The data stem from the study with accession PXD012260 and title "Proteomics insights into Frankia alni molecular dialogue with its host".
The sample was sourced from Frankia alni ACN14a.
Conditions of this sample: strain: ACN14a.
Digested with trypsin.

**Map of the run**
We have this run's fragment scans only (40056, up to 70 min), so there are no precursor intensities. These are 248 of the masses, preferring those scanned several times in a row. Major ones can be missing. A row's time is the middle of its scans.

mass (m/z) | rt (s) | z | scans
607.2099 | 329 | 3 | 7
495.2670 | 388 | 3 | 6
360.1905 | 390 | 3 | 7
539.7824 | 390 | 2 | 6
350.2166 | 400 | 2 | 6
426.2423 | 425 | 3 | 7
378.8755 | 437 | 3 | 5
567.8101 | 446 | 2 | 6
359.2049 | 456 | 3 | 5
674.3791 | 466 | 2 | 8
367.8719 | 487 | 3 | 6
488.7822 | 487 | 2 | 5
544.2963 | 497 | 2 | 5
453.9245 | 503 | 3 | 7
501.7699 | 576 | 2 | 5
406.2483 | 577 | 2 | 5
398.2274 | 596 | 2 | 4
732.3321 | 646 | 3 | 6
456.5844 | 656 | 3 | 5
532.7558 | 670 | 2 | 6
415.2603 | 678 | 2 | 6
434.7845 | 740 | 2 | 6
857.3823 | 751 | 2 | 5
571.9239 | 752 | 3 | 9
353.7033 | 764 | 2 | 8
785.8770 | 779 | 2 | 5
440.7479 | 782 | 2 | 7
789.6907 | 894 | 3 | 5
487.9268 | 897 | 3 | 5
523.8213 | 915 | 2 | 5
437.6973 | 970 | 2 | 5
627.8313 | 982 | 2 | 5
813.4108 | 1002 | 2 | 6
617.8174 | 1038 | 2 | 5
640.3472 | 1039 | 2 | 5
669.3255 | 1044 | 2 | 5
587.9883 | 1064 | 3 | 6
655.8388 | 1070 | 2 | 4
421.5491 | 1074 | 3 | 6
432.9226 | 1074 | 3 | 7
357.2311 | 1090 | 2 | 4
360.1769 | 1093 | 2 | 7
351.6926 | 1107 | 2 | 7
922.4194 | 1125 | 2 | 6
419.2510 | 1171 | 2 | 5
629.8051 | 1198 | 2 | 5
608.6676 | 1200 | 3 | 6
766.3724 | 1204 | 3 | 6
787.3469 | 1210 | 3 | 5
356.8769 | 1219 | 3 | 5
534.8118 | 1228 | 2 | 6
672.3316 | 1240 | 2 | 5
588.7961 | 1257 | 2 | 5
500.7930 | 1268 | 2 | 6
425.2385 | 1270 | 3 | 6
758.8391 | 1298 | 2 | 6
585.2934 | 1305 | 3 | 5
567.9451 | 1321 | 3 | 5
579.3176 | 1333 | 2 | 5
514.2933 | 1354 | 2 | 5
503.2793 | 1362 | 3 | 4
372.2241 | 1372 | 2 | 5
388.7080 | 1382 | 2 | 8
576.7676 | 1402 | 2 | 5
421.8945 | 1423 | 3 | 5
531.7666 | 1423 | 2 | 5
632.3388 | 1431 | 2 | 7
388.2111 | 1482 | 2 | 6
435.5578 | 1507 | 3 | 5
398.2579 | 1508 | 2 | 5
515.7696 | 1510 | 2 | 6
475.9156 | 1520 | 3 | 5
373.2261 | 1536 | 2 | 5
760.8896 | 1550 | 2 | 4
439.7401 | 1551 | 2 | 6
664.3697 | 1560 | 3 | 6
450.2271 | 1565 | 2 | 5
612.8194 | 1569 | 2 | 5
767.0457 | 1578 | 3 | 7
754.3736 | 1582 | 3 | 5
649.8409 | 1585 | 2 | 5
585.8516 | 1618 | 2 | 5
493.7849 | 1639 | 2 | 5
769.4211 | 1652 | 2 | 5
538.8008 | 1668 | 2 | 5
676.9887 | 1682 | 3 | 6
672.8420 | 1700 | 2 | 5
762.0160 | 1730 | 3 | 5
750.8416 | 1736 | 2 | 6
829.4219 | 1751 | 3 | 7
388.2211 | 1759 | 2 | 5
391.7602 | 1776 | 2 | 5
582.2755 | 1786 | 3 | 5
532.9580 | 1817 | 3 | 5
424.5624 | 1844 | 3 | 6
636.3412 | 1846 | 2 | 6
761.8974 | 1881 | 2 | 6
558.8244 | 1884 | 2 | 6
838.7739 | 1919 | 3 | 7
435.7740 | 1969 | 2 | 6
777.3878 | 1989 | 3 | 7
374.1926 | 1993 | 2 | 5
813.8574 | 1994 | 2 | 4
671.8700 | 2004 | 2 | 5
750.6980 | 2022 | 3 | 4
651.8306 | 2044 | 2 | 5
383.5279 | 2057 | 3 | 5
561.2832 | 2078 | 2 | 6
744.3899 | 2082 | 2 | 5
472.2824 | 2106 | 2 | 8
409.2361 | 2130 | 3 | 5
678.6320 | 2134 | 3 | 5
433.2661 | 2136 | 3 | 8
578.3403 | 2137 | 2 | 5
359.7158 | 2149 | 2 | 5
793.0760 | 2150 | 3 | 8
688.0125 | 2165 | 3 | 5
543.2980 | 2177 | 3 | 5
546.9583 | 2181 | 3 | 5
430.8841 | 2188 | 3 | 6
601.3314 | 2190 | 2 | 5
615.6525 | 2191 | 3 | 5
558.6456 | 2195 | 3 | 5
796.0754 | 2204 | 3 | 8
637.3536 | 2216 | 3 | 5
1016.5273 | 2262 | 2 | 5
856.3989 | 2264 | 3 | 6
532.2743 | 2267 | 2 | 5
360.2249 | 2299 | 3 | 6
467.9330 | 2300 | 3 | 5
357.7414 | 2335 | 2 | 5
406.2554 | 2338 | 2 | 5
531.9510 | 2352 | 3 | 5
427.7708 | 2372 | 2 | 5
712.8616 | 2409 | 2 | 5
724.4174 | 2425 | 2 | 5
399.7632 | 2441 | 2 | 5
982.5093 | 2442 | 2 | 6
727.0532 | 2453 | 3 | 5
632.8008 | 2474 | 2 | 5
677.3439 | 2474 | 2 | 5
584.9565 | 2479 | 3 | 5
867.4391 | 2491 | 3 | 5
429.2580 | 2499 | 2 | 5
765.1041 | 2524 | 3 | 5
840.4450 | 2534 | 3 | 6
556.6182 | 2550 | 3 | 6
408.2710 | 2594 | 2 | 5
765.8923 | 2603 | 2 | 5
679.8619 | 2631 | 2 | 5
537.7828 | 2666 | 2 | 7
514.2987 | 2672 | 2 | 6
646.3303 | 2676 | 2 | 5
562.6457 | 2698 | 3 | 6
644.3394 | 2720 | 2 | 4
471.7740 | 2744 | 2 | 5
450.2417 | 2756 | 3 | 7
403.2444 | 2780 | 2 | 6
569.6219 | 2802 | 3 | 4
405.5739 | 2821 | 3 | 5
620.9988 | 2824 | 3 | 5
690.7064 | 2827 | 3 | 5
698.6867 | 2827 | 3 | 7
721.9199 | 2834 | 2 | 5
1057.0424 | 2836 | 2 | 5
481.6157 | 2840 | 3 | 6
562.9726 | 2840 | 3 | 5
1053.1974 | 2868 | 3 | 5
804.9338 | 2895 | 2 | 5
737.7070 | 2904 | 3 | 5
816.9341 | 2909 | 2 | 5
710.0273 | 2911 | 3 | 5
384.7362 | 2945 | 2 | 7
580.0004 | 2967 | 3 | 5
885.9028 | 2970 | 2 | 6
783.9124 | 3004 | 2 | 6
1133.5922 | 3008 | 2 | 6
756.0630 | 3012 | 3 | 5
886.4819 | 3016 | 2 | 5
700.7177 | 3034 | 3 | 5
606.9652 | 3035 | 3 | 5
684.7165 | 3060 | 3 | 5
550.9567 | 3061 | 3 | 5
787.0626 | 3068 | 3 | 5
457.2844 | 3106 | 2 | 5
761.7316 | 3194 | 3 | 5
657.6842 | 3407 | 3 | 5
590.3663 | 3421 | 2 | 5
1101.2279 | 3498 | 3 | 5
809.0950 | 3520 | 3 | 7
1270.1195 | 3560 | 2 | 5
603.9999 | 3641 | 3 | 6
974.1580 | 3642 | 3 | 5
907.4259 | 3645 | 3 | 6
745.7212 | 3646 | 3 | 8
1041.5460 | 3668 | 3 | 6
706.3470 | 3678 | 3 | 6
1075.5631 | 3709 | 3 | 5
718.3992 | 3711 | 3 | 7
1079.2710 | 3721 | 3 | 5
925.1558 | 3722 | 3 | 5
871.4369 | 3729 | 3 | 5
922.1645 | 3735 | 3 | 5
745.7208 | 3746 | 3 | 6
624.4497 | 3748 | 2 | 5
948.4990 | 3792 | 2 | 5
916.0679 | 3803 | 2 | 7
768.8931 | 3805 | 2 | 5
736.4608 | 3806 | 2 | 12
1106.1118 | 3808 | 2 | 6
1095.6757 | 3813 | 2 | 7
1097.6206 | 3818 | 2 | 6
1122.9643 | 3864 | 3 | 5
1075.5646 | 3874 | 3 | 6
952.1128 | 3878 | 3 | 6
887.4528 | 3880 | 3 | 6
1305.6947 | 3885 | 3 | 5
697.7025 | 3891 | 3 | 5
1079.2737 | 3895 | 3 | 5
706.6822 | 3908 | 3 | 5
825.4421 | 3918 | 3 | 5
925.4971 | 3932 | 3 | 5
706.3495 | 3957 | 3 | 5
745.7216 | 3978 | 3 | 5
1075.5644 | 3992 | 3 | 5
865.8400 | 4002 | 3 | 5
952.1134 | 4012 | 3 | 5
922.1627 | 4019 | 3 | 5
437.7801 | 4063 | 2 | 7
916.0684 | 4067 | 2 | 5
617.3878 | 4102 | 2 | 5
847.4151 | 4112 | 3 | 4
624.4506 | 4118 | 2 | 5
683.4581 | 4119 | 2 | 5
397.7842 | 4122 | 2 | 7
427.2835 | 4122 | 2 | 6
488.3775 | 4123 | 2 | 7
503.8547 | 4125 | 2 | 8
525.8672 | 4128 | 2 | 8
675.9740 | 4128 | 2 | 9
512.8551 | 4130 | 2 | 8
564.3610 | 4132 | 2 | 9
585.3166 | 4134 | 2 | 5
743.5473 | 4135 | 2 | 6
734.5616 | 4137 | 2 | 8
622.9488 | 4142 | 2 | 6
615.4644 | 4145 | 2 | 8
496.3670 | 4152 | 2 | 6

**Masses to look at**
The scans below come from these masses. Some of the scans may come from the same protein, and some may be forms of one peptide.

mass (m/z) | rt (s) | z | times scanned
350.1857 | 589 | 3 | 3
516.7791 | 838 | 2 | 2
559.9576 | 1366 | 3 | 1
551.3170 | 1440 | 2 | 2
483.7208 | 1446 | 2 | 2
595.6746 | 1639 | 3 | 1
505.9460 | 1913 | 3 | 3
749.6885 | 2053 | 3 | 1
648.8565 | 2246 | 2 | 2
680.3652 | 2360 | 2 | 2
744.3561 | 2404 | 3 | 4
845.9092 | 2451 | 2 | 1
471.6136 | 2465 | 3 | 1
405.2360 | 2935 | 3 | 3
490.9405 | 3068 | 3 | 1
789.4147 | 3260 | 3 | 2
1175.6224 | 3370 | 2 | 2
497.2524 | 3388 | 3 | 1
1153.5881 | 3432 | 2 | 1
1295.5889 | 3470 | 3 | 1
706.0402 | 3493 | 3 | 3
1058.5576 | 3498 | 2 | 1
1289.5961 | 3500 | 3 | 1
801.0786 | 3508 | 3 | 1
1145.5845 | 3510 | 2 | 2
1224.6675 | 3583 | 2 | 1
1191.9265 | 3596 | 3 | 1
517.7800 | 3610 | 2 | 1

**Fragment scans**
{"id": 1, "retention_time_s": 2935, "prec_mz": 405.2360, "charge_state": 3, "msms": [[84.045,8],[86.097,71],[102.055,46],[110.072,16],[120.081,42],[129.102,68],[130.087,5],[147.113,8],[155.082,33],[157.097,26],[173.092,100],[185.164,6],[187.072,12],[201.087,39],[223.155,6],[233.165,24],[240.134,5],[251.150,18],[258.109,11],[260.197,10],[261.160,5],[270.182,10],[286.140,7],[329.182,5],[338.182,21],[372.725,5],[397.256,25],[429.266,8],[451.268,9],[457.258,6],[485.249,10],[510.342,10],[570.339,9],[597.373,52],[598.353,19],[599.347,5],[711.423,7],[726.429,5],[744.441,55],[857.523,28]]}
Candidate: AEGVLFSLHLK
Certainty: 99%
Other candidates: nothing close
Labelled peaks: imm. E-H2O = 84.045; imm. L/I = 86.097; imm. E = 102.055; imm. H = 110.072; imm. F = 120.081; y_1-H2O = 129.102; y_1-NH3 = 130.087; y_1 = 147.113; int. GV = 157.097; a_2 = 173.092; int. EG = 187.072; b_2 = 201.087; int. LH-CO = 223.155; int. LF-CO = 233.165; int. LH = 251.150; b_3 = 258.109; y_2 = 260.197; int. LF = 261.160; int. GVL = 270.182; int. EGV = 286.140; int. SLH = 338.182; y_6²⁺ = 372.725; y_3 = 397.256; y_7²⁺ = 429.266; int. SLHL = 451.268; int. FSLH = 485.249; y_4 = 510.342; y_5 = 597.373; y_6-H2O = 726.429; y_6 = 744.441; y_7 = 857.523

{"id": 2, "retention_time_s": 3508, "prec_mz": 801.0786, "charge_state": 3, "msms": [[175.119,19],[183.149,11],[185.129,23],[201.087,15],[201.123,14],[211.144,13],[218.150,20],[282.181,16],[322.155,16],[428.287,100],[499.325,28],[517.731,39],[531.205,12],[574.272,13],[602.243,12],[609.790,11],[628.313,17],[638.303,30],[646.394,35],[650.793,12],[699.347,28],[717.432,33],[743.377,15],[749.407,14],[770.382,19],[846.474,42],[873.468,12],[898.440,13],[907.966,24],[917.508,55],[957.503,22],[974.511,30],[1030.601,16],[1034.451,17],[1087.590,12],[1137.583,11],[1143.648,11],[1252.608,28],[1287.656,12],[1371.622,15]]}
Candidate: WAQELAAQTDDAALAEAFAPLAK
Certainty: 90%
Other candidates: nothing close
Labelled peaks: int. PL-CO = 183.149; int. LA = 185.129; int. AE = 201.087; y_2-NH3 = 201.123; int. PL = 211.144; y_2 = 218.150; int. APL = 282.181; y_4 = 428.287; y_5 = 499.325; b_5 = 628.313; y_6 = 646.394; b_6 = 699.347; y_7 = 717.432; y_15-H2O²⁺ = 743.377; b_7 = 770.382; y_8 = 846.474; b_8 = 898.440; y_9 = 917.508; y_10 = 1030.601; b_13 = 1371.622

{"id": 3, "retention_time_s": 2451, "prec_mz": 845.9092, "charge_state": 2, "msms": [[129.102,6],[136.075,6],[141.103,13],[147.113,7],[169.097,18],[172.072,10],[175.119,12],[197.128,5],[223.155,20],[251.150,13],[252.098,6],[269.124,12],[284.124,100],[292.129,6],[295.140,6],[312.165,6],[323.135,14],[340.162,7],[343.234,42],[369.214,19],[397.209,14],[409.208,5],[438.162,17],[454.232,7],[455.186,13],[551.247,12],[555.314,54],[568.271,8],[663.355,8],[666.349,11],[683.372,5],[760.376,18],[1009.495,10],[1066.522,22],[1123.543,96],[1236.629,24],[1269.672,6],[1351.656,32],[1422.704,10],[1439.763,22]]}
Candidate: GNPADIGGYYQPDPVK
Certainty: 99%
Other candidates: nothing close
Labelled peaks: y_1-H2O = 129.102; imm. Y = 136.075; int. PA-CO = 141.103; y_1 = 147.113; int. PA = 169.097; b_2 = 172.072; int. PV = 197.128; b_3-NH3 = 252.098; b_3 = 269.124; int. PAD = 284.124; int. YQ = 292.129; a_4 = 312.165; b_4-NH3 = 323.135; b_4 = 340.162; y_3 = 343.234; int. PADI = 397.209; int. PDPV = 409.208; b_5-NH3 = 438.162; int. PADIG = 454.232; b_5 = 455.186; b_6-NH3 = 551.247; y_5 = 555.314; b_6 = 568.271; y_6-NH3 = 666.349; y_6 = 683.372; y_14²⁺ = 760.376; y_8 = 1009.495; y_9 = 1066.522; y_10 = 1123.543; y_11 = 1236.629; y_12 = 1351.656; y_13 = 1422.704

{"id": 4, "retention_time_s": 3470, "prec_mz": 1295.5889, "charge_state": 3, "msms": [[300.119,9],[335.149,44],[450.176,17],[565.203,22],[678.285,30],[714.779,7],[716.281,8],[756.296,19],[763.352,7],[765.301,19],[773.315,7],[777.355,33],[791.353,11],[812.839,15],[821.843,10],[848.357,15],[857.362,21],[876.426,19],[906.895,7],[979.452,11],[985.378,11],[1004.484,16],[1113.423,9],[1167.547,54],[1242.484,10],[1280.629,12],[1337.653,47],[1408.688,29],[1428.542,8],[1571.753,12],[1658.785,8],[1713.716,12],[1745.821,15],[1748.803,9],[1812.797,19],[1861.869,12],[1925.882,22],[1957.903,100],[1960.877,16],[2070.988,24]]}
Candidate: TSGHM(ox)WGPDGAEADTLAVLPDSSYAGIYQVVIDDC(cam)R via the M+2 peak
Certainty: 75%
Other candidates: TSGHMW(ox)GPDGAEADTLAVLPDSSYAGIYQVVIDDC(cam)R via the M+2 peak (prob. 25%)
Labelled peaks (best match): int. PDS = 300.119; y_2 = 335.149; y_3 = 450.176; y_4 = 565.203; y_5 = 678.285; b_14²⁺ = 714.779; b_6 = 716.281; b_15-H2O²⁺ = 756.296; b_15²⁺ = 765.301; y_6 = 777.355; b_16-H2O²⁺ = 812.839; b_16²⁺ = 821.843; b_17-H2O²⁺ = 848.357; b_17²⁺ = 857.362; y_7 = 876.426; b_18²⁺ = 906.895; y_17²⁺ = 979.452; b_9 = 985.378; y_8 = 1004.484; y_9 = 1167.547; b_12 = 1242.484; y_10 = 1280.629; y_11 = 1337.653; y_12 = 1408.688; b_14 = 1428.542; y_13 = 1571.753; y_14 = 1658.785; b_17 = 1713.716; y_15 = 1745.821; b_18 = 1812.797; b_19-CH4SO = 1861.869; b_19 = 1925.882; y_17 = 1957.903; y_18 = 2070.988

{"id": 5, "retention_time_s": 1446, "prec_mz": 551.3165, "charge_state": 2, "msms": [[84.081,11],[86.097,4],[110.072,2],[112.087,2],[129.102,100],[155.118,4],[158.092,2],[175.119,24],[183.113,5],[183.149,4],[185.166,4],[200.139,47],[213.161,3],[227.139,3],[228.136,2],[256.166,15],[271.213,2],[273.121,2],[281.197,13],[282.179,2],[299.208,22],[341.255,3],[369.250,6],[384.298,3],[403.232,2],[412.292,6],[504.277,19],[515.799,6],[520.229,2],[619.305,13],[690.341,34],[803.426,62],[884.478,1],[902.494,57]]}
Candidate: AKVLADTLDR
Certainty: 99%
Other candidates: nothing close
Labelled peaks: imm. K-NH3 = 84.081; imm. L/I = 86.097; imm. R-NH3 = 112.087; y_1-NH3 = 158.092; y_1 = 175.119; b_2-NH3 = 183.113; int. VL-CO = 185.166; b_2 = 200.139; int. VL = 213.161; a_3 = 271.213; y_2-NH3 = 273.121; b_3-H2O = 281.197; b_3-NH3 = 282.179; b_3 = 299.208; int. KVL = 341.255; a_4 = 384.298; y_3 = 403.232; b_4 = 412.292; y_4 = 504.277; y_9²⁺ = 515.799; y_5 = 619.305; y_6 = 690.341; y_7 = 803.426; y_8-H2O = 884.478; y_8 = 902.494

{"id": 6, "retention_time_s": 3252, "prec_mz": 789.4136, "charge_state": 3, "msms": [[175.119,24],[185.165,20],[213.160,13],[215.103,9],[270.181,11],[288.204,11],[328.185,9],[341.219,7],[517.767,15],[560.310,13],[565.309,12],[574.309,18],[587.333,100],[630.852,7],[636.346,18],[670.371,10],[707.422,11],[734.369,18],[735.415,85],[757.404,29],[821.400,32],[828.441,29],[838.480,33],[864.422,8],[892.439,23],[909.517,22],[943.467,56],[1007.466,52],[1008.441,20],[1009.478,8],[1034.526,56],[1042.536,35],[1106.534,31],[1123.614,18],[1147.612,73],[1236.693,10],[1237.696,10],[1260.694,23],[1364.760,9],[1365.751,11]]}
Candidate: GITNLHVPSDIIVDASM(ox)PAMIR
Certainty: 99%
Other candidates: nothing close
Labelled peaks: y_1 = 175.119; int. IV-CO = 185.165; int. IV = 213.160; int. VD = 215.103; y_2 = 288.204; int. IVD = 328.185; b_10²⁺ = 517.767; b_11-H2O²⁺ = 565.309; b_11²⁺ = 574.309; y_5 = 587.333; b_12²⁺ = 630.852; b_6 = 636.346; y_6-CH4SO = 670.371; a_7 = 707.422; y_6 = 734.369; b_7 = 735.415; y_7-CH4SO = 757.404; y_7 = 821.400; y_8-CH4SO = 828.441; y_8 = 892.439; y_9-CH4SO = 943.467; y_9 = 1007.466; b_10 = 1034.526; y_10-CH4SO = 1042.536; y_10 = 1106.534; b_11 = 1147.612; b_12 = 1260.694

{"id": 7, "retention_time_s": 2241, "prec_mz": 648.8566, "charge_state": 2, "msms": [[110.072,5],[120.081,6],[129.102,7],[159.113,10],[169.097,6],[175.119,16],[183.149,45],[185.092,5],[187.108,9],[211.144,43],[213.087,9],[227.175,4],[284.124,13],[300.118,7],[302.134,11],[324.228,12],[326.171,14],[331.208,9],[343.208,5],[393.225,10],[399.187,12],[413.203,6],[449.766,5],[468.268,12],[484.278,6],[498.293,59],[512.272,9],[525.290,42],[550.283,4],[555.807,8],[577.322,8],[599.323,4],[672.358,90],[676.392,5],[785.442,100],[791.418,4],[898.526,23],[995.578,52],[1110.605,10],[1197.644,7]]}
Candidate: VSDPIIFGHGVR
Certainty: 99%
Other candidates: nothing close
Labelled peaks: imm. H = 110.072; imm. F = 120.081; a_2 = 159.113; b_2-H2O = 169.097; y_1 = 175.119; int. PI-CO = 183.149; int. DP-CO = 185.092; b_2 = 187.108; int. PI = 211.144; int. DP = 213.087; int. II = 227.175; b_3-H2O = 284.124; int. SDP = 300.118; b_3 = 302.134; int. PII = 324.228; int. DPI = 326.171; y_3 = 331.208; y_7²⁺ = 393.225; b_4 = 399.187; int. SDPI = 413.203; y_8²⁺ = 449.766; y_4 = 468.268; a_5 = 484.278; y_9²⁺ = 498.293; b_5 = 512.272; y_5 = 525.290; y_10²⁺ = 555.807; y_11²⁺ = 599.323; y_6 = 672.358; y_7 = 785.442; y_8 = 898.526; y_9 = 995.578; y_10 = 1110.605; y_11 = 1197.644

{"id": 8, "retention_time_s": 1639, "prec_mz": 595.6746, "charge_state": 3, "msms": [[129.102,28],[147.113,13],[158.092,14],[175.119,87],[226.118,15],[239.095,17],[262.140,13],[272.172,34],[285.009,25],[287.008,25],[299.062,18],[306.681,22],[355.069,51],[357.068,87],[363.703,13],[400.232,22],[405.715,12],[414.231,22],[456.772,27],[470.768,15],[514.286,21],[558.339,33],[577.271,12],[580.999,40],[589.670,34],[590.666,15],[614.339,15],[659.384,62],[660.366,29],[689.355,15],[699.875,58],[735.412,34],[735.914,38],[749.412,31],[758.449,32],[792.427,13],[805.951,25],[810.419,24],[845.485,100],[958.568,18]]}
Candidate: IRRGENTISVTGNVLR
Certainty: 99%
Other candidates: nothing close
Labelled peaks: y_1-NH3 = 158.092; y_1 = 175.119; b_5²⁺ = 306.681; b_6²⁺ = 363.703; b_7-NH3²⁺ = 405.715; b_7²⁺ = 414.231; b_8²⁺ = 470.768; b_9²⁺ = 514.286; y_5 = 558.339; prec-H2O³⁺ = 589.670; b_11²⁺ = 614.339; y_6 = 659.384; b_13²⁺ = 699.875; b_14²⁺ = 749.412; y_7 = 758.449; b_15²⁺ = 805.951; b_7-NH3 = 810.419; y_8 = 845.485; y_9 = 958.568

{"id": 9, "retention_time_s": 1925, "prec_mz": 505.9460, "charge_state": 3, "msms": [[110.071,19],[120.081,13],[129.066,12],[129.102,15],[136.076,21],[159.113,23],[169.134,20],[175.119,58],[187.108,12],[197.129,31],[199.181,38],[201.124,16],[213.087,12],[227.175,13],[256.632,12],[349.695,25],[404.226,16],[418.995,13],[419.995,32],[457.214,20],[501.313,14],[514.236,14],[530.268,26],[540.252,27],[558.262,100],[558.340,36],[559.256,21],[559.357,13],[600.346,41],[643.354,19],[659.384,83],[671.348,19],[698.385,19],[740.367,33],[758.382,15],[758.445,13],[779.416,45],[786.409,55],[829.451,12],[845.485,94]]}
Against scan 8, the neutral mass is about 269.19 Da lighter. Shared peaks include scan 8's y_1, y_5, y_6, y_7 and y_8.
Candidate: RGENTISVTGNVLR
Certainty: 99%
Other candidates: nothing close
Labelled peaks: int. SV-CO = 159.113; y_1 = 175.119; int. SV = 187.108; int. IS = 201.124; b_4 = 457.214; y_4 = 501.313; a_5 = 530.268; b_5-H2O = 540.252; b_5 = 558.262; y_5 = 558.340; a_6 = 643.354; y_6 = 659.384; b_6 = 671.348; b_7-H2O = 740.367; b_7 = 758.382; y_7 = 758.445; y_8 = 845.485

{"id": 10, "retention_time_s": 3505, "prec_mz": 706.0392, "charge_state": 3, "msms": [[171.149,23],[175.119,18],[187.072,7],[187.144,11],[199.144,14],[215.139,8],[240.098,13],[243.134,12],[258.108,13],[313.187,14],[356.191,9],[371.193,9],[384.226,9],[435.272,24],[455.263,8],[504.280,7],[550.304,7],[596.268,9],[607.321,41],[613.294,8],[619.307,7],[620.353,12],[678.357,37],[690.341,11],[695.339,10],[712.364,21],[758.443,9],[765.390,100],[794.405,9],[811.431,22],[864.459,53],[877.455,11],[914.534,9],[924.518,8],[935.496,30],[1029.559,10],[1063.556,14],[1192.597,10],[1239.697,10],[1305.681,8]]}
Candidate: VVNAAGEAVLEQAVSAGDIFR
Certainty: 99%
Other candidates: nothing close
Labelled peaks: a_2 = 171.149; y_1 = 175.119; int. GE = 187.072; b_2 = 199.144; int. LE-CO = 215.139; int. EQ-H2O = 240.098; int. LE = 243.134; int. EQ = 258.108; b_3 = 313.187; int. VNAA = 356.191; int. LEQ = 371.193; b_4 = 384.226; y_3 = 435.272; b_5 = 455.263; y_4 = 550.304; y_5 = 607.321; y_6 = 678.357; b_8-NH3 = 695.339; b_8 = 712.364; y_7 = 765.390; b_9-NH3 = 794.405; b_9 = 811.431; y_8 = 864.459; b_10 = 924.518; y_9 = 935.496; y_10 = 1063.556; y_11 = 1192.597; y_12 = 1305.681

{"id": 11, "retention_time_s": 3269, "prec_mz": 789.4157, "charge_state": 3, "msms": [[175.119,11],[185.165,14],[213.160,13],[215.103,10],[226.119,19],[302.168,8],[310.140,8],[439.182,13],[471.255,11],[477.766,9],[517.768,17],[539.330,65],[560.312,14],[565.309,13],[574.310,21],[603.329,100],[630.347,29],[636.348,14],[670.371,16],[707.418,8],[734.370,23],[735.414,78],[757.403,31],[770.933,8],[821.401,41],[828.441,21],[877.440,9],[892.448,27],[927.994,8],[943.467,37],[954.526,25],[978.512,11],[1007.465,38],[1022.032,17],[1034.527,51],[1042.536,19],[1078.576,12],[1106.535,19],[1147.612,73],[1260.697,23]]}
Same precursor as scan 6 and at about the same time. A modification may sit on another residue here, which would move the fragments between the two sites. Recurring here: that scan's b_11²⁺, b_12, y_1, y_6, y_7, y_8, y_9 and y_10.
Candidate: GITNLHVPSDIIVDASMPAM(ox)IR
Certainty: 99%
Other candidates: nothing close
Labelled peaks: y_1 = 175.119; int. IV-CO = 185.165; int. IV = 213.160; int. VD = 215.103; y_5²⁺ = 302.168; b_10²⁺ = 517.768; y_5-CH4SO = 539.330; b_11-H2O²⁺ = 565.309; b_11²⁺ = 574.310; y_5 = 603.329; b_6 = 636.348; y_6-CH4SO = 670.371; a_7 = 707.418; y_6 = 734.370; b_7 = 735.414; y_7-CH4SO = 757.403; y_7 = 821.401; y_8-CH4SO = 828.441; y_8 = 892.448; y_9-CH4SO = 943.467; y_9 = 1007.465; b_10 = 1034.527; y_10-CH4SO = 1042.536; y_10 = 1106.535; b_11 = 1147.612; b_12 = 1260.697

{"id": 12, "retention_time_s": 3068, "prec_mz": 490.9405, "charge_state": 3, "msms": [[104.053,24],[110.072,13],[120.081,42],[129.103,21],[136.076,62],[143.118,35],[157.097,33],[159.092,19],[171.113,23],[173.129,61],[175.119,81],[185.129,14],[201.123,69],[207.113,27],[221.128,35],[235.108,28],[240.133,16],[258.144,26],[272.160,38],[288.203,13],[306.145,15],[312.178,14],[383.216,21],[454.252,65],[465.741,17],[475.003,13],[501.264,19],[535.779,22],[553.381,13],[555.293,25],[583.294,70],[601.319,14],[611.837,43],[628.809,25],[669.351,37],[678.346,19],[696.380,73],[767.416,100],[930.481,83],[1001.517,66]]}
Candidate: IGVSLAYALEAAHR
Certainty: 85%
Other candidates: nothing close
Labelled peaks: imm. H = 110.072; int. GV-CO = 129.103; imm. Y = 136.076; a_2 = 143.118; int. GV = 157.097; b_2 = 171.113; int. SL-CO = 173.129; y_1 = 175.119; int. LA = 185.129; int. SL = 201.123; int. AY-CO = 207.113; int. AY = 235.108; int. SLA = 272.160; int. AYA = 306.145; y_2 = 312.178; y_3 = 383.216; y_4 = 454.252; y_8²⁺ = 465.741; y_9²⁺ = 501.264; y_5 = 583.294; y_11²⁺ = 601.319; y_6 = 696.380; y_7 = 767.416; y_8 = 930.481; y_9 = 1001.517

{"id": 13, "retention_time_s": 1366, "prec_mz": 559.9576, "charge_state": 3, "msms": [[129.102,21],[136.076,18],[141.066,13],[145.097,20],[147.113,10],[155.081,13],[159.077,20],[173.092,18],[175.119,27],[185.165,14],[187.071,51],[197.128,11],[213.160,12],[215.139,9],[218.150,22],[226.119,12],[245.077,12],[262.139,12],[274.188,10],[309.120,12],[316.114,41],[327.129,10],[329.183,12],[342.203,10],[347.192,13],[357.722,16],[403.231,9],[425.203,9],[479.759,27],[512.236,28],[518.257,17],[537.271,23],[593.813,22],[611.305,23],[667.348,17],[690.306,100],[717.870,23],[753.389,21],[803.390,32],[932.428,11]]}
Candidate: ATATFLN(deam)EDKSPARR
Certainty: 98%
Other candidates: nothing close
Labelled peaks: a_2 = 145.097; b_2-H2O = 155.081; b_2 = 173.092; y_1 = 175.119; b_3-H2O = 226.119; y_6²⁺ = 357.722; y_8²⁺ = 479.759; y_9²⁺ = 537.271; y_10²⁺ = 593.813; y_11²⁺ = 667.348; y_12²⁺ = 717.870; y_13²⁺ = 753.389

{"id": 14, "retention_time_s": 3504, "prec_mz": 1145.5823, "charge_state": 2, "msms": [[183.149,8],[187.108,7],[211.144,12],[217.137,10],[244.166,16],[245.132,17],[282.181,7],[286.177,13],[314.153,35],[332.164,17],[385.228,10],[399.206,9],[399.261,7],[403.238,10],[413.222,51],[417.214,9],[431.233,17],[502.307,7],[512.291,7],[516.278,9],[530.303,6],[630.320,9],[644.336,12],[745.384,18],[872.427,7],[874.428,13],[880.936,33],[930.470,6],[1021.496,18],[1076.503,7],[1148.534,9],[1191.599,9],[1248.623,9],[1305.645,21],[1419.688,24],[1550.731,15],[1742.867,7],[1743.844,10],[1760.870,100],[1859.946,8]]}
Candidate: MLSVVPLMNGGGLFETGAGGSAPK
Certainty: 99%
Other candidates: nothing close
Labelled peaks: int. PL-CO = 183.149; int. SV = 187.108; int. PL = 211.144; a_2 = 217.137; y_2 = 244.166; b_2 = 245.132; int. SVV = 286.177; b_3-H2O = 314.153; b_3 = 332.164; int. LSVV = 399.261; a_4 = 403.238; b_4-H2O = 413.222; b_4 = 431.233; a_5 = 502.307; b_5-H2O = 512.291; y_6 = 516.278; b_5 = 530.303; y_8 = 644.336; y_9 = 745.384; y_19-NH3²⁺ = 872.427; y_10 = 874.428; y_19²⁺ = 880.936; y_20²⁺ = 930.470; y_11 = 1021.496; y_13 = 1191.599; y_14 = 1248.623; y_15 = 1305.645; y_16 = 1419.688; y_17 = 1550.731; y_19-H2O = 1742.867; y_19-NH3 = 1743.844; y_19 = 1760.870; y_20 = 1859.946

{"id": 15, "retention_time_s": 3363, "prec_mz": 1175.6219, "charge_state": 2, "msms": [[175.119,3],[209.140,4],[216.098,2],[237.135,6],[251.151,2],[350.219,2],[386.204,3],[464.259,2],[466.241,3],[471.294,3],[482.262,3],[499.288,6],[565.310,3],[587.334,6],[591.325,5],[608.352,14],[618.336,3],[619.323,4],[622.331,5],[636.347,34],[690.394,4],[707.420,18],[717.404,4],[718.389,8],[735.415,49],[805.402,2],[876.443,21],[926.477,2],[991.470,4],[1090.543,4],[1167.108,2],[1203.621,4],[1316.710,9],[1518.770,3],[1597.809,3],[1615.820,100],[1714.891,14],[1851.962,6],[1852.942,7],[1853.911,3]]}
Compared with scan 6, this peptide measures about 15.99 Da lighter. Shared peaks include that scan's b_6, b_7, y_1 and y_5. Shifted by that mass: scan 6's y_7 to 805.402, y_8 to 876.443, y_9 to 991.470, y_10 to 1090.543.
Candidate: GITNLHVPSDIIVDASMPAMIR
Certainty: 99%
Other candidates: nothing close
Labelled peaks: y_1 = 175.119; int. HV-CO = 209.140; int. TN = 216.098; int. HV = 237.135; int. LH = 251.151; int. LHV = 350.219; b_4 = 386.204; int. NLHV = 464.259; int. TNLH = 466.241; a_5 = 471.294; b_5-NH3 = 482.262; b_5 = 499.288; y_5 = 587.334; a_6 = 608.352; b_6-H2O = 618.336; b_6-NH3 = 619.323; b_6 = 636.347; a_7 = 707.420; b_7-H2O = 717.404; b_7-NH3 = 718.389; b_7 = 735.415; y_7 = 805.402; y_8 = 876.443; y_17²⁺ = 926.477; y_9 = 991.470; y_10 = 1090.543; prec-NH3²⁺ = 1167.108; y_11 = 1203.621; y_12 = 1316.710; y_14 = 1518.770; y_15-H2O = 1597.809; y_15 = 1615.820; y_16 = 1714.891; y_17 = 1851.962

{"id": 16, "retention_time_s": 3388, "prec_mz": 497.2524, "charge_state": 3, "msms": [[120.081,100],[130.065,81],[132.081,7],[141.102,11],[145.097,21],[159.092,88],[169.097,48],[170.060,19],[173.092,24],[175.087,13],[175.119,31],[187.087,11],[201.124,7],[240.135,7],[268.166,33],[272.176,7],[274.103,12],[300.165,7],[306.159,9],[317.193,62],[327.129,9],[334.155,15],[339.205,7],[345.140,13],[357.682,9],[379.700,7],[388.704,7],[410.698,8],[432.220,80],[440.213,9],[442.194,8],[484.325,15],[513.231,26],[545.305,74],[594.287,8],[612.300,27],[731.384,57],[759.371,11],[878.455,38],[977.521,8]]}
Candidate: ATGDPAVFWLDAAR
Certainty: 99%
Other candidates: nothing close
Labelled peaks: imm. F = 120.081; int. PA-CO = 141.102; a_2 = 145.097; imm. W = 159.092; int. PA = 169.097; b_2 = 173.092; y_1 = 175.119; int. PAV = 268.166; int. TGD = 274.103; y_3-NH3 = 300.165; int. FW-CO = 306.159; y_3 = 317.193; b_4-H2O = 327.129; int. FW = 334.155; b_4 = 345.140; y_6-NH3²⁺ = 357.682; y_4 = 432.220; b_5 = 442.194; b_6 = 513.231; y_5 = 545.305; b_7-H2O = 594.287; b_7 = 612.300; y_6 = 731.384; b_8 = 759.371; y_7 = 878.455; y_8 = 977.521

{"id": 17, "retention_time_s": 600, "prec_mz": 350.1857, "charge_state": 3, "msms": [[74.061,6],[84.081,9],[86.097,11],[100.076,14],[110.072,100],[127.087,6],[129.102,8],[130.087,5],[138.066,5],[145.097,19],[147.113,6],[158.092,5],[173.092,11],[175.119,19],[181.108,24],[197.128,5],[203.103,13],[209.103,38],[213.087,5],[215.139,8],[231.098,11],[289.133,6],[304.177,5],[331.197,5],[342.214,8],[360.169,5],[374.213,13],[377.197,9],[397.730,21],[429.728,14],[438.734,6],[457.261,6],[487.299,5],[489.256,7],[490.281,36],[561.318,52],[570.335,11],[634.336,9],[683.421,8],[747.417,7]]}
Candidate: ATEIM(ox)RPSK
Certainty: 99%
Other candidates: nothing close
Labelled peaks: y_1²⁺ = 74.061; imm. K-NH3 = 84.081; imm. L/I = 86.097; y_1-H2O = 129.102; y_1-NH3 = 130.087; a_2 = 145.097; y_1 = 147.113; b_2 = 173.092; y_3 = 331.197; y_6-CH4SO²⁺ = 342.214; y_6²⁺ = 374.213; y_7-H2O²⁺ = 429.728; y_7²⁺ = 438.734; y_8-CH4SO²⁺ = 457.261; y_4 = 487.299; y_8²⁺ = 489.256; y_5-CH4SO = 570.335; y_5 = 634.336; y_6-CH4SO = 683.421; y_6 = 747.417

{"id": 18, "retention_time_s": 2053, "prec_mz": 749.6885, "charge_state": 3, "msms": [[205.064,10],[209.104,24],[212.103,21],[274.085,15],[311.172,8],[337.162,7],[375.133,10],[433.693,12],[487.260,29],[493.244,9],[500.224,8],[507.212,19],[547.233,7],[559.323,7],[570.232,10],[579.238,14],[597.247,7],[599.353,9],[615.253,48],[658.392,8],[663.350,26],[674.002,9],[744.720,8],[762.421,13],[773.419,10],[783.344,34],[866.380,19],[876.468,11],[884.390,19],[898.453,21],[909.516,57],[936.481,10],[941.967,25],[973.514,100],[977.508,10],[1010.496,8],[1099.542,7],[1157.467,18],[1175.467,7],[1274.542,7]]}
Candidate: AHGAYDPATM(ox)GSVPNVGLM(ox)AQK
Certainty: 99%
Other candidates: nothing close
Labelled peaks: int. M(ox)G = 205.064; b_2 = 209.104; int. PN = 212.103; int. VPN = 311.172; b_4 = 337.162; b_9-H2O²⁺ = 433.693; y_9²⁺ = 487.260; y_4 = 493.244; b_5 = 500.224; b_10-H2O²⁺ = 507.212; b_12-H2O²⁺ = 579.238; b_6-H2O = 597.247; y_6-CH4SO = 599.353; b_6 = 615.253; y_6 = 663.350; y_7 = 762.421; b_8 = 783.344; b_9-H2O = 866.380; y_8 = 876.468; b_9 = 884.390; y_9-CH4SO = 909.516; y_9 = 973.514; b_12-H2O = 1157.467; b_13 = 1274.542

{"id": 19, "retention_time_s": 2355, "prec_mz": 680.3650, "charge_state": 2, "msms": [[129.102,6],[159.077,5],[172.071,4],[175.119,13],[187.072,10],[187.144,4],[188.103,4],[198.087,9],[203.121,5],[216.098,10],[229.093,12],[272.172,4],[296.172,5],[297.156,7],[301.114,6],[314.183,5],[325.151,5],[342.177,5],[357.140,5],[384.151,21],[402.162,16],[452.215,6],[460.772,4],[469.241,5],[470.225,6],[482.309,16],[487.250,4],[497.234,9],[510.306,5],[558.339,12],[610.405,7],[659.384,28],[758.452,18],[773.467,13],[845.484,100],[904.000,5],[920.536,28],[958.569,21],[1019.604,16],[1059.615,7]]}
Against scan 9, the neutral mass is about 156.10 Da lighter. Shared peaks include that scan's y_1, y_5, y_6, y_7 and y_8. Shifted by that mass: scan 9's b_4 to 301.114 (b_3 here), b_5 to 402.162 (b_4 here).
Candidate: GENTISVTGNVLR
Certainty: 99%
Other candidates: nothing close
Labelled peaks: a_2 = 159.077; y_1 = 175.119; b_2 = 187.072; int. NT-CO = 188.103; int. NT-H2O = 198.087; int. NT = 216.098; b_3 = 301.114; b_4-H2O = 384.151; b_4 = 402.162; b_5-H2O = 497.234; y_5 = 558.339; y_6 = 659.384; y_7 = 758.452; y_8 = 845.484; y_9 = 958.569; y_10 = 1059.615
Another precursor seems to contribute: GNGLVFYKPLPR (2+), giving b_2 = 172.071; b_3 = 229.093; y_2 = 272.172; b_4 = 342.177; y_4 = 482.309; y_5 = 610.405; y_6 = 773.467; y_7 = 920.536; y_8 = 1019.604

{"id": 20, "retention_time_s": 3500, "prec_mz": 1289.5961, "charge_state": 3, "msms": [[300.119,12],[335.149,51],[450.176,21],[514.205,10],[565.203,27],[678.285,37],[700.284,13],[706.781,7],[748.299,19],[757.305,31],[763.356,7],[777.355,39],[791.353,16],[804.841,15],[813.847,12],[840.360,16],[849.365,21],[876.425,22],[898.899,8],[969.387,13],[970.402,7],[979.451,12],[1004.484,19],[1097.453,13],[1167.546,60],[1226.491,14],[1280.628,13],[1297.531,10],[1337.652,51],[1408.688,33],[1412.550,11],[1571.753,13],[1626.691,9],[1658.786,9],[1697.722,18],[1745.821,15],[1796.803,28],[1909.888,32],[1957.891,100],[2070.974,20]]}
Candidate: TSGHMWGPDGAEADTLAVLPDSSYAGIYQVVIDDC(cam)R
Certainty: 99%
Other candidates: nothing close
Labelled peaks: int. PDS = 300.119; y_2 = 335.149; y_3 = 450.176; b_5 = 514.205; y_4 = 565.203; y_5 = 678.285; b_6 = 700.284; b_14²⁺ = 706.781; b_15-H2O²⁺ = 748.299; b_7 = 757.305; y_6 = 777.355; b_16-H2O²⁺ = 804.841; b_16²⁺ = 813.847; b_17-H2O²⁺ = 840.360; b_17²⁺ = 849.365; y_7 = 876.425; b_18²⁺ = 898.899; b_9 = 969.387; y_17²⁺ = 979.451; y_8 = 1004.484; b_11 = 1097.453; y_9 = 1167.546; b_12 = 1226.491; y_10 = 1280.628; b_13 = 1297.531; y_11 = 1337.652; y_12 = 1408.688; b_14 = 1412.550; y_13 = 1571.753; b_16 = 1626.691; y_14 = 1658.786; b_17 = 1697.722; y_15 = 1745.821; b_18 = 1796.803; b_19 = 1909.888; y_17 = 1957.891; y_18 = 2070.974

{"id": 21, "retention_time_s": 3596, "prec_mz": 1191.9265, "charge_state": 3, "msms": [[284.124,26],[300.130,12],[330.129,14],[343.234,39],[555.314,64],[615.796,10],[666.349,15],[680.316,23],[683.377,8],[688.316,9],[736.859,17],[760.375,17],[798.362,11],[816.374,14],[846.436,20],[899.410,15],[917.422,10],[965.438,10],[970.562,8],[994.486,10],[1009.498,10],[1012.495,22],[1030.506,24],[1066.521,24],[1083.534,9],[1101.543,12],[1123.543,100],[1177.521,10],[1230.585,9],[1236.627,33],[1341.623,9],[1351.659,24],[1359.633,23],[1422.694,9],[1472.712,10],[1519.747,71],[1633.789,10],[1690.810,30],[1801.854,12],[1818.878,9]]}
Relative to scan 3, this peptide measures about 1882.95 Da heavier. Recurring here: that scan's y_6, y_8, y_9, y_10, y_11, y_12, y_13 and y_14²⁺.
Candidate: TLTDQEQTIAEELLAVQGNPADIGGYYQPDPVK
Certainty: 99%
Other candidates: nothing close
Labelled peaks: int. PAD = 284.124; int. QGN = 300.130; int. AEE = 330.129; y_3 = 343.234; y_5 = 555.314; y_6-NH3 = 666.349; y_6 = 683.377; b_6 = 688.316; y_14²⁺ = 760.375; b_7-H2O = 798.362; b_7 = 816.374; y_7 = 846.436; b_8-H2O = 899.410; b_8 = 917.422; y_8 = 1009.498; b_9-H2O = 1012.495; b_9 = 1030.506; y_9 = 1066.521; b_10-H2O = 1083.534; b_10 = 1101.543; y_10 = 1123.543; b_11 = 1230.585; y_11 = 1236.627; b_12-H2O = 1341.623; y_12 = 1351.659; b_12 = 1359.633; y_13 = 1422.694; b_13 = 1472.712; y_14 = 1519.747; y_15 = 1633.789; y_16 = 1690.810; y_17-NH3 = 1801.854; y_17 = 1818.878

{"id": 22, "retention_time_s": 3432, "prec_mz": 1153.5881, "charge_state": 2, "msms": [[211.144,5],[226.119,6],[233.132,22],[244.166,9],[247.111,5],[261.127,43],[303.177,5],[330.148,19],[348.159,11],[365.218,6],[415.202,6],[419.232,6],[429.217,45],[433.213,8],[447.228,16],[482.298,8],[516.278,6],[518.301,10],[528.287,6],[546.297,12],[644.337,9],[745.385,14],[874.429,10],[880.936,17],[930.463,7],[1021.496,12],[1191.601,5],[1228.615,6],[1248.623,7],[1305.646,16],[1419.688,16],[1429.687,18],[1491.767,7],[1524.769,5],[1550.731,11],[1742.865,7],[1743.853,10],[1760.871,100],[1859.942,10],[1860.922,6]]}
Compared with scan 14, the neutral mass is about 16.01 Da heavier. Shared peaks include scan 14's y_14, y_15, y_16, y_17, y_19, y_19²⁺, y_20 and y_20²⁺.
Candidate: M(ox)LSVVPLMNGGGLFETGAGGSAPK
Certainty: 90%
Other candidates: nothing close
Labelled peaks: int. PL = 211.144; a_2 = 233.132; y_2 = 244.166; b_2 = 261.127; b_3-H2O = 330.148; b_3 = 348.159; a_4 = 419.232; b_4-H2O = 429.217; b_4 = 447.228; b_5-CH4SO = 482.298; y_6 = 516.278; a_5 = 518.301; b_5-H2O = 528.287; b_5 = 546.297; y_8 = 644.337; y_9 = 745.385; y_10 = 874.429; y_19²⁺ = 880.936; y_20²⁺ = 930.463; y_11 = 1021.496; y_13 = 1191.601; y_14 = 1248.623; y_15 = 1305.646; y_16 = 1419.688; y_17 = 1550.731; y_19-H2O = 1742.865; y_19-NH3 = 1743.853; y_19 = 1760.871; y_20 = 1859.942

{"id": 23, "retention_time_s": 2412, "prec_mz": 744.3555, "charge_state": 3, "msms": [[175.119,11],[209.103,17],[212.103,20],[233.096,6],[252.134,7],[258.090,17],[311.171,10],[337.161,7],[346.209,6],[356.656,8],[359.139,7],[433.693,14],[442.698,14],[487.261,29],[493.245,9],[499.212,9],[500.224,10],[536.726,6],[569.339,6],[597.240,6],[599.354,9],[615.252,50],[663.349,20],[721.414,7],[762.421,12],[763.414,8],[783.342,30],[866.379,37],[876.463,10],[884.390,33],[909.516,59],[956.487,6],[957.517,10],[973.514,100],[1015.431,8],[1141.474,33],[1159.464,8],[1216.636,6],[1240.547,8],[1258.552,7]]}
Against scan 18, this peptide measures about 16.00 Da lighter. Shared peaks include scan 18's b_8, b_9, y_4, y_6, y_7, y_8, y_9 and y_9²⁺. Moved by the same mass: that scan's b_13 to 1258.552.
Candidate: AHGAYDPATMGSVPNVGLM(ox)AQK
Certainty: 99%
Other candidates: nothing close
Labelled peaks: b_2 = 209.103; int. PN = 212.103; int. TM = 233.096; int. VPN = 311.171; b_4 = 337.161; y_3 = 346.209; b_7²⁺ = 356.656; b_9-H2O²⁺ = 433.693; b_9²⁺ = 442.698; y_9²⁺ = 487.261; y_4 = 493.245; b_10-H2O²⁺ = 499.212; b_5 = 500.224; b_11²⁺ = 536.726; b_6-H2O = 597.240; y_6-CH4SO = 599.354; b_6 = 615.252; y_6 = 663.349; y_7 = 762.421; b_8 = 783.342; b_9-H2O = 866.379; y_8 = 876.463; b_9 = 884.390; y_9-CH4SO = 909.516; y_9-NH3 = 956.487; y_9 = 973.514; b_10 = 1015.431; b_12-H2O = 1141.474; y_12 = 1216.636; b_13-H2O = 1240.547; b_13 = 1258.552

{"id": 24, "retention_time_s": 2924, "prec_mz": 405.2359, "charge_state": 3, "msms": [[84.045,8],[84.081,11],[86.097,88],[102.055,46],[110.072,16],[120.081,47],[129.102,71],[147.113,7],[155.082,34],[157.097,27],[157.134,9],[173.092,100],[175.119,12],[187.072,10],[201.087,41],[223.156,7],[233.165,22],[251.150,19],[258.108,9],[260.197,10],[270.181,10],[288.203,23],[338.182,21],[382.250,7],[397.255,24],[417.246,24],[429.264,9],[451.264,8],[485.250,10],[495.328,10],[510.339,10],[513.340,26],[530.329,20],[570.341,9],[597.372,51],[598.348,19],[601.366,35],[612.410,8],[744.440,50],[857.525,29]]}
The same precursor as scan 1 and at about the same time. Recurring here: scan 1's y_1, y_2, y_3, y_4, y_5, y_6, y_7 and y_7²⁺.
Candidate: AEGVLFSLHLK
Certainty: 99%
Other candidates: nothing close
Labelled peaks: imm. E-H2O = 84.045; imm. K-NH3 = 84.081; imm. L/I = 86.097; imm. E = 102.055; imm. H = 110.072; imm. F = 120.081; y_1-H2O = 129.102; y_1 = 147.113; int. GV = 157.097; a_2 = 173.092; int. EG = 187.072; b_2 = 201.087; int. LH-CO = 223.156; int. LH = 251.150; b_3 = 258.108; y_2 = 260.197; int. GVL = 270.181; int. SLH = 338.182; y_3 = 397.255; y_7²⁺ = 429.264; int. SLHL = 451.264; int. FSLH = 485.250; y_4 = 510.339; y_5 = 597.372; y_6 = 744.440; y_7 = 857.525
Another precursor seems to contribute: KGLTLVALELR (3+), giving y_1 = 175.119; y_2 = 288.203; y_3 = 417.246; b_5 = 513.340; y_4 = 530.329; y_5 = 601.366; b_6 = 612.410

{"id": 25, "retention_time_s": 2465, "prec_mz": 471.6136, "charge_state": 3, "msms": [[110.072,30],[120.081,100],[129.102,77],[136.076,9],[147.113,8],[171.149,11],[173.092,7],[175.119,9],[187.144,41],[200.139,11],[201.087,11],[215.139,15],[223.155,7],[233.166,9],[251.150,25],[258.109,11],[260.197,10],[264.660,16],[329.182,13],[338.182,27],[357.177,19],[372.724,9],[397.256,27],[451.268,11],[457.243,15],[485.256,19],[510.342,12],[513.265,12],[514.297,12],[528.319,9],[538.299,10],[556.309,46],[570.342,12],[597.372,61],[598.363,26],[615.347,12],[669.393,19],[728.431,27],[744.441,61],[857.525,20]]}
Relative to scan 1, the neutral mass is about 199.13 Da heavier. Recurring here: that scan's y_1, y_2, y_3, y_4, y_5, y_6, y_6²⁺ and y_7. Shifted by that mass: scan 1's b_3 to 457.243 (b_5 here).
Candidate: AKAEGVLFSLHLK
Certainty: 99%
Other candidates: nothing close
Labelled peaks: imm. H = 110.072; imm. F = 120.081; y_1-H2O = 129.102; y_1 = 147.113; int. AE-CO = 173.092; b_2 = 200.139; int. AE = 201.087; int. LH-CO = 223.155; int. LH = 251.150; int. AEG = 258.109; y_2 = 260.197; int. KAE = 329.182; int. SLH = 338.182; int. AEGV = 357.177; y_6²⁺ = 372.724; y_3 = 397.256; int. SLHL = 451.268; b_5 = 457.243; y_4 = 510.342; b_6-H2O = 538.299; b_6 = 556.309; y_5 = 597.372; b_7 = 669.393; y_6 = 744.441; y_7 = 857.525

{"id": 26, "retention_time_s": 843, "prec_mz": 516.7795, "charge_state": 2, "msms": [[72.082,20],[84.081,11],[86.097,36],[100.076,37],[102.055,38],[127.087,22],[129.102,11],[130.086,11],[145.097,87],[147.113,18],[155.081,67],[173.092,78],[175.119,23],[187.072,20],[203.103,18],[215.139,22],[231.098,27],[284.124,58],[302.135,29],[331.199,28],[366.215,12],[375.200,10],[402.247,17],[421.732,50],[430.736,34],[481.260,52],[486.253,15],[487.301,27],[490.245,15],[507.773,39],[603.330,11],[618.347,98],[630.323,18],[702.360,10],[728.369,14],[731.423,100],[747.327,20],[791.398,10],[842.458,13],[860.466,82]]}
Relative to scan 17, the neutral mass is about 15.99 Da lighter. Recurring here: scan 17's b_2, y_1, y_3 and y_4. Shifted by that mass, divided by the ion's charge: that scan's y_6 to 731.423, y_6²⁺ to 366.215, y_7²⁺ to 430.736, y_8²⁺ to 481.260.
Candidate: ATEIMRPSK
Certainty: 99%
Other candidates: nothing close
Labelled peaks: imm. K-NH3 = 84.081; imm. L/I = 86.097; imm. E = 102.055; y_1-H2O = 129.102; y_1-NH3 = 130.086; a_2 = 145.097; y_1 = 147.113; b_2-H2O = 155.081; b_2 = 173.092; int. TE-CO = 203.103; int. TE = 231.098; b_3-H2O = 284.124; b_3 = 302.135; y_3 = 331.199; y_6²⁺ = 366.215; y_7-H2O²⁺ = 421.732; y_7²⁺ = 430.736; y_8²⁺ = 481.260; y_4 = 487.301; prec-H2O²⁺ = 507.773; b_6 = 702.360; y_6 = 731.423; y_7-H2O = 842.458; y_7 = 860.466

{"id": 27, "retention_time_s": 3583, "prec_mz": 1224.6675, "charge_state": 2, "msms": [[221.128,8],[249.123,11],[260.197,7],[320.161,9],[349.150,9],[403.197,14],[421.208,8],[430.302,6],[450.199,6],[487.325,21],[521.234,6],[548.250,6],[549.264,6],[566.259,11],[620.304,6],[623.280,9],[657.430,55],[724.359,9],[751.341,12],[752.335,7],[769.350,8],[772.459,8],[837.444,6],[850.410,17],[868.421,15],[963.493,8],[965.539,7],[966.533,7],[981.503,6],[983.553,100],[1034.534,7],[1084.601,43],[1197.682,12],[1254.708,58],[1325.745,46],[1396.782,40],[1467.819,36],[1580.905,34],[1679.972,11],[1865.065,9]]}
Candidate: TFATYGQVLAAAGLTPNDGLGGILK
Certainty: 90%
Other candidates: nothing close
Labelled peaks: a_2 = 221.128; b_2 = 249.123; y_2 = 260.197; b_3 = 320.161; int. YGQ = 349.150; b_4-H2O = 403.197; b_4 = 421.208; y_4 = 430.302; int. TYGQ = 450.199; y_5 = 487.325; b_5-H2O = 566.259; b_6-H2O = 623.280; y_7 = 657.430; b_7-H2O = 751.341; b_7 = 769.350; y_8 = 772.459; b_8-H2O = 850.410; b_8 = 868.421; b_9-H2O = 963.493; y_10-H2O = 965.539; y_10-NH3 = 966.533; b_9 = 981.503; y_10 = 983.553; b_10-H2O = 1034.534; y_11 = 1084.601; y_12 = 1197.682; y_13 = 1254.708; y_14 = 1325.745; y_15 = 1396.782; y_16 = 1467.819; y_17 = 1580.905; y_18 = 1679.972; y_20 = 1865.065

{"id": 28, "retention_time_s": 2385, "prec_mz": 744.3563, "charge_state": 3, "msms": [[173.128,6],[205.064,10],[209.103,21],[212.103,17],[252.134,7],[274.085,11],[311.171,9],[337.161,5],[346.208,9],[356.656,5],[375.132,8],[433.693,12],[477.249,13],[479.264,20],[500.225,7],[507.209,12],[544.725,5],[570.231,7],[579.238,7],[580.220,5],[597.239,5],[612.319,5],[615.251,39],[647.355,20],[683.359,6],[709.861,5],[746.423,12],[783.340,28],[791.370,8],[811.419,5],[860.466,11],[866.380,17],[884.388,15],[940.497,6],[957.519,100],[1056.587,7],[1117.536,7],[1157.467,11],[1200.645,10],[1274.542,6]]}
The same precursor as scan 23 and at about the same time. A modification may sit on another residue here, which would move the fragments between the two sites. Recurring here: that scan's b_2, b_4, b_5, b_6, b_7²⁺, b_8, b_9 and y_3.
Candidate: AHGAYDPATM(ox)GSVPNVGLMAQK
Certainty: 99%
Other candidates: nothing close
Labelled peaks: int. M(ox)G = 205.064; b_2 = 209.103; int. PN = 212.103; int. VPN = 311.171; b_4 = 337.161; y_3 = 346.208; b_7²⁺ = 356.656; b_9-H2O²⁺ = 433.693; y_4 = 477.249; y_9²⁺ = 479.264; b_5 = 500.225; b_10-H2O²⁺ = 507.209; b_11²⁺ = 544.725; b_12-H2O²⁺ = 579.238; b_6-H2O = 597.239; int. PNVGLM = 612.319; b_6 = 615.251; y_6 = 647.355; y_7 = 746.423; b_8 = 783.340; y_8 = 860.466; b_9-H2O = 866.380; b_9 = 884.388; y_9-NH3 = 940.497; y_9 = 957.519; y_10 = 1056.587; b_12-H2O = 1157.467; y_12 = 1200.645; b_13 = 1274.542

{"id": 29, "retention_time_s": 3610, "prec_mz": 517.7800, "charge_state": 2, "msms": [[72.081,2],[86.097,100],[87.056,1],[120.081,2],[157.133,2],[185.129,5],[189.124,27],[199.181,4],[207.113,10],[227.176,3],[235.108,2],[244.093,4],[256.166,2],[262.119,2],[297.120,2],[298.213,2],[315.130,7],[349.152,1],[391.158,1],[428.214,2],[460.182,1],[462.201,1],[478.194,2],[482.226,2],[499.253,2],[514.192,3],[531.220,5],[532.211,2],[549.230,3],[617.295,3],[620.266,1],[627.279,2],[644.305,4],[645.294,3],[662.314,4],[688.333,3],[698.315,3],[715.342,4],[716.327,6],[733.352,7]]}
Candidate: SFNEALALLG
Certainty: 99%
Other candidates: nothing close
Labelled peaks: imm. L/I = 86.097; imm. N = 87.056; imm. F = 120.081; int. AL-CO = 157.133; int. AL = 185.129; y_2 = 189.124; int. LL-CO = 199.181; a_2 = 207.113; int. LL = 227.176; b_2 = 235.108; int. NE = 244.093; int. ALA = 256.166; int. FN = 262.119; int. NEA-H2O = 297.120; int. LAL = 298.213; int. NEA = 315.130; b_3 = 349.152; int. FNE = 391.158; int. NEAL = 428.214; b_4-H2O = 460.182; int. FNEA = 462.201; b_4 = 478.194; b_5-H2O = 531.220; b_5 = 549.230; b_6-H2O = 644.305; b_6-NH3 = 645.294; b_6 = 662.314; b_7-H2O = 715.342; b_7-NH3 = 716.327; b_7 = 733.352

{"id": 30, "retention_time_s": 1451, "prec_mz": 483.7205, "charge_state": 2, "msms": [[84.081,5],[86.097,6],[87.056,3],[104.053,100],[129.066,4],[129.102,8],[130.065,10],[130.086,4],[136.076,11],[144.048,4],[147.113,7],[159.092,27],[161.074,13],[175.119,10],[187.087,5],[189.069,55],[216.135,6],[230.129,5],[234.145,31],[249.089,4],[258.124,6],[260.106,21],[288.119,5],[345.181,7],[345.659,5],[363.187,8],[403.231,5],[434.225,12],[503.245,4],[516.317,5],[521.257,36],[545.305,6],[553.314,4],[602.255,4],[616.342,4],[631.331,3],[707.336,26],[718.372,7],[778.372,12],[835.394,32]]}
Candidate: MGAWSAESK
Certainty: 99%
Other candidates: nothing close
Labelled peaks: imm. K-NH3 = 84.081; imm. M = 104.053; int. GA = 129.066; y_1-H2O = 129.102; y_1-NH3 = 130.086; y_1 = 147.113; imm. W = 159.092; a_2 = 161.074; b_2 = 189.069; y_2-H2O = 216.135; int. AW-CO = 230.129; y_2 = 234.145; int. AW = 258.124; b_3 = 260.106; int. SAE = 288.119; y_3-H2O = 345.181; y_6-NH3²⁺ = 345.659; y_3 = 363.187; y_4 = 434.225; y_5-H2O = 503.245; y_5 = 521.257; y_6 = 707.336; y_7 = 778.372; y_8 = 835.394

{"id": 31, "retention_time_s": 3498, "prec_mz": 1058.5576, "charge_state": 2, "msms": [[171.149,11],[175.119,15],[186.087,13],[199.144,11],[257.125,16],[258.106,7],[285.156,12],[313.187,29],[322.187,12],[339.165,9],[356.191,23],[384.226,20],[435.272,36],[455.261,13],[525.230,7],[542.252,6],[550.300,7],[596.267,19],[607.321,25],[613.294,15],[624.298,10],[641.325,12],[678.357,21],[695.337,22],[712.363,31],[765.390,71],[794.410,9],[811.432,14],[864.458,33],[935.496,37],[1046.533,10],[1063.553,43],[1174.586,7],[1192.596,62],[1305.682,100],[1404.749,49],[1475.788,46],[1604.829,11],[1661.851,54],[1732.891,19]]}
The same neutral mass as scan 10, in a different charge state and at about the same time. The peaks in common include scan 10's y_5, y_6, y_7, y_8, y_9, y_10, y_11 and y_12.
Candidate: VVNAAGEAVLEQAVSAGDIFR
Certainty: 99%
Other candidates: nothing close
Labelled peaks: a_2 = 171.149; y_1 = 175.119; int. NA = 186.087; b_2 = 199.144; int. NAA = 257.125; int. EQ = 258.106; int. VNA = 285.156; b_3 = 313.187; y_2 = 322.187; int. VNAA = 356.191; b_4 = 384.226; y_3 = 435.272; b_5 = 455.261; y_4 = 550.300; y_5 = 607.321; b_7-NH3 = 624.298; b_7 = 641.325; y_6 = 678.357; b_8-NH3 = 695.337; b_8 = 712.363; y_7 = 765.390; b_9-NH3 = 794.410; b_9 = 811.432; y_8 = 864.458; y_9 = 935.496; y_10-NH3 = 1046.533; y_10 = 1063.553; y_11-H2O = 1174.586; y_11 = 1192.596; y_12 = 1305.682; y_13 = 1404.749; y_14 = 1475.788; y_15 = 1604.829; y_16 = 1661.851; y_17 = 1732.891

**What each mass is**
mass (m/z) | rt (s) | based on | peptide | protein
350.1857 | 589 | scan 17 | ATEIM(ox)RPSK | icd
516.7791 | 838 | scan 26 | ATEIMRPSK | icd
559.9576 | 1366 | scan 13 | ATATFLN(deam)EDKSPARR | icd
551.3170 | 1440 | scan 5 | AKVLADTLDR | icd
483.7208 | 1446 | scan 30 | MGAWSAESK | icd
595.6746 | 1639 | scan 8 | IRRGENTISVTGNVLR | icd
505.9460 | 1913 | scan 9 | RGENTISVTGNVLR | icd
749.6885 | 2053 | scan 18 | AHGAYDPATM(ox)GSVPNVGLM(ox)AQK | icd
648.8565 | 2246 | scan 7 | VSDPIIFGHGVR | icd
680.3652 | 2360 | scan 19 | GENTISVTGNVLR | icd
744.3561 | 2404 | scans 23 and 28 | AHGAYDPATM(ox)GSVPNVGLMAQK | icd
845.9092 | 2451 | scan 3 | GNPADIGGYYQPDPVK | icd
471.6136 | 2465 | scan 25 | AKAEGVLFSLHLK | icd
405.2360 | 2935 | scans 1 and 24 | AEGVLFSLHLK | icd
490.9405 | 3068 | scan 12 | IGVSLAYALEAAHR | non-specific serine/threonine protein kinase (Q0RKM1)
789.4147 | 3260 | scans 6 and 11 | GITNLHVPSDIIVDASMPAM(ox)IR | icd
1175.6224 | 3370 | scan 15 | GITNLHVPSDIIVDASMPAMIR | icd
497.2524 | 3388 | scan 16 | ATGDPAVFWLDAAR | icd
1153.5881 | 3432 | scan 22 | M(ox)LSVVPLMNGGGLFETGAGGSAPK | icd
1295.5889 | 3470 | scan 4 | TSGHM(ox)WGPDGAEADTLAVLPDSSYAGIYQVVIDDC(cam)R via the M+2 peak (site uncertain) | icd
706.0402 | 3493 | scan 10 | VVNAAGEAVLEQAVSAGDIFR | icd
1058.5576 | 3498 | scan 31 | VVNAAGEAVLEQAVSAGDIFR | icd
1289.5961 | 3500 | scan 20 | TSGHMWGPDGAEADTLAVLPDSSYAGIYQVVIDDC(cam)R | icd
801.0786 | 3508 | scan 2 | WAQELAAQTDDAALAEAFAPLAK | icd
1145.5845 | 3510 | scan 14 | MLSVVPLMNGGGLFETGAGGSAPK | icd
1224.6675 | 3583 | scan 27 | TFATYGQVLAAAGLTPNDGLGGILK | icd
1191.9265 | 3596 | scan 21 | TLTDQEQTIAEELLAVQGNPADIGGYYQPDPVK | icd
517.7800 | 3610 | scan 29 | SFNEALALLG | icd

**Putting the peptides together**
- Scans 1, 2, 3, 4, 5, 6, 7, 8, 9, 10, 11, 13, 14, 15, 16, 17, 18, 19, 20, 21, 22, 23, 24, 25, 26, 27, 28, 29, 30 and 31: 21 peptides of Isocitrate dehydrogenase [NADP] (icd, Q0RKL6). These scans cover residues 162-170, 243-255, 261-272, 278-302, 335-414, 435-455, 477-490, 530-545, 563-586, 624-648 and 665-739 of its 739 residues.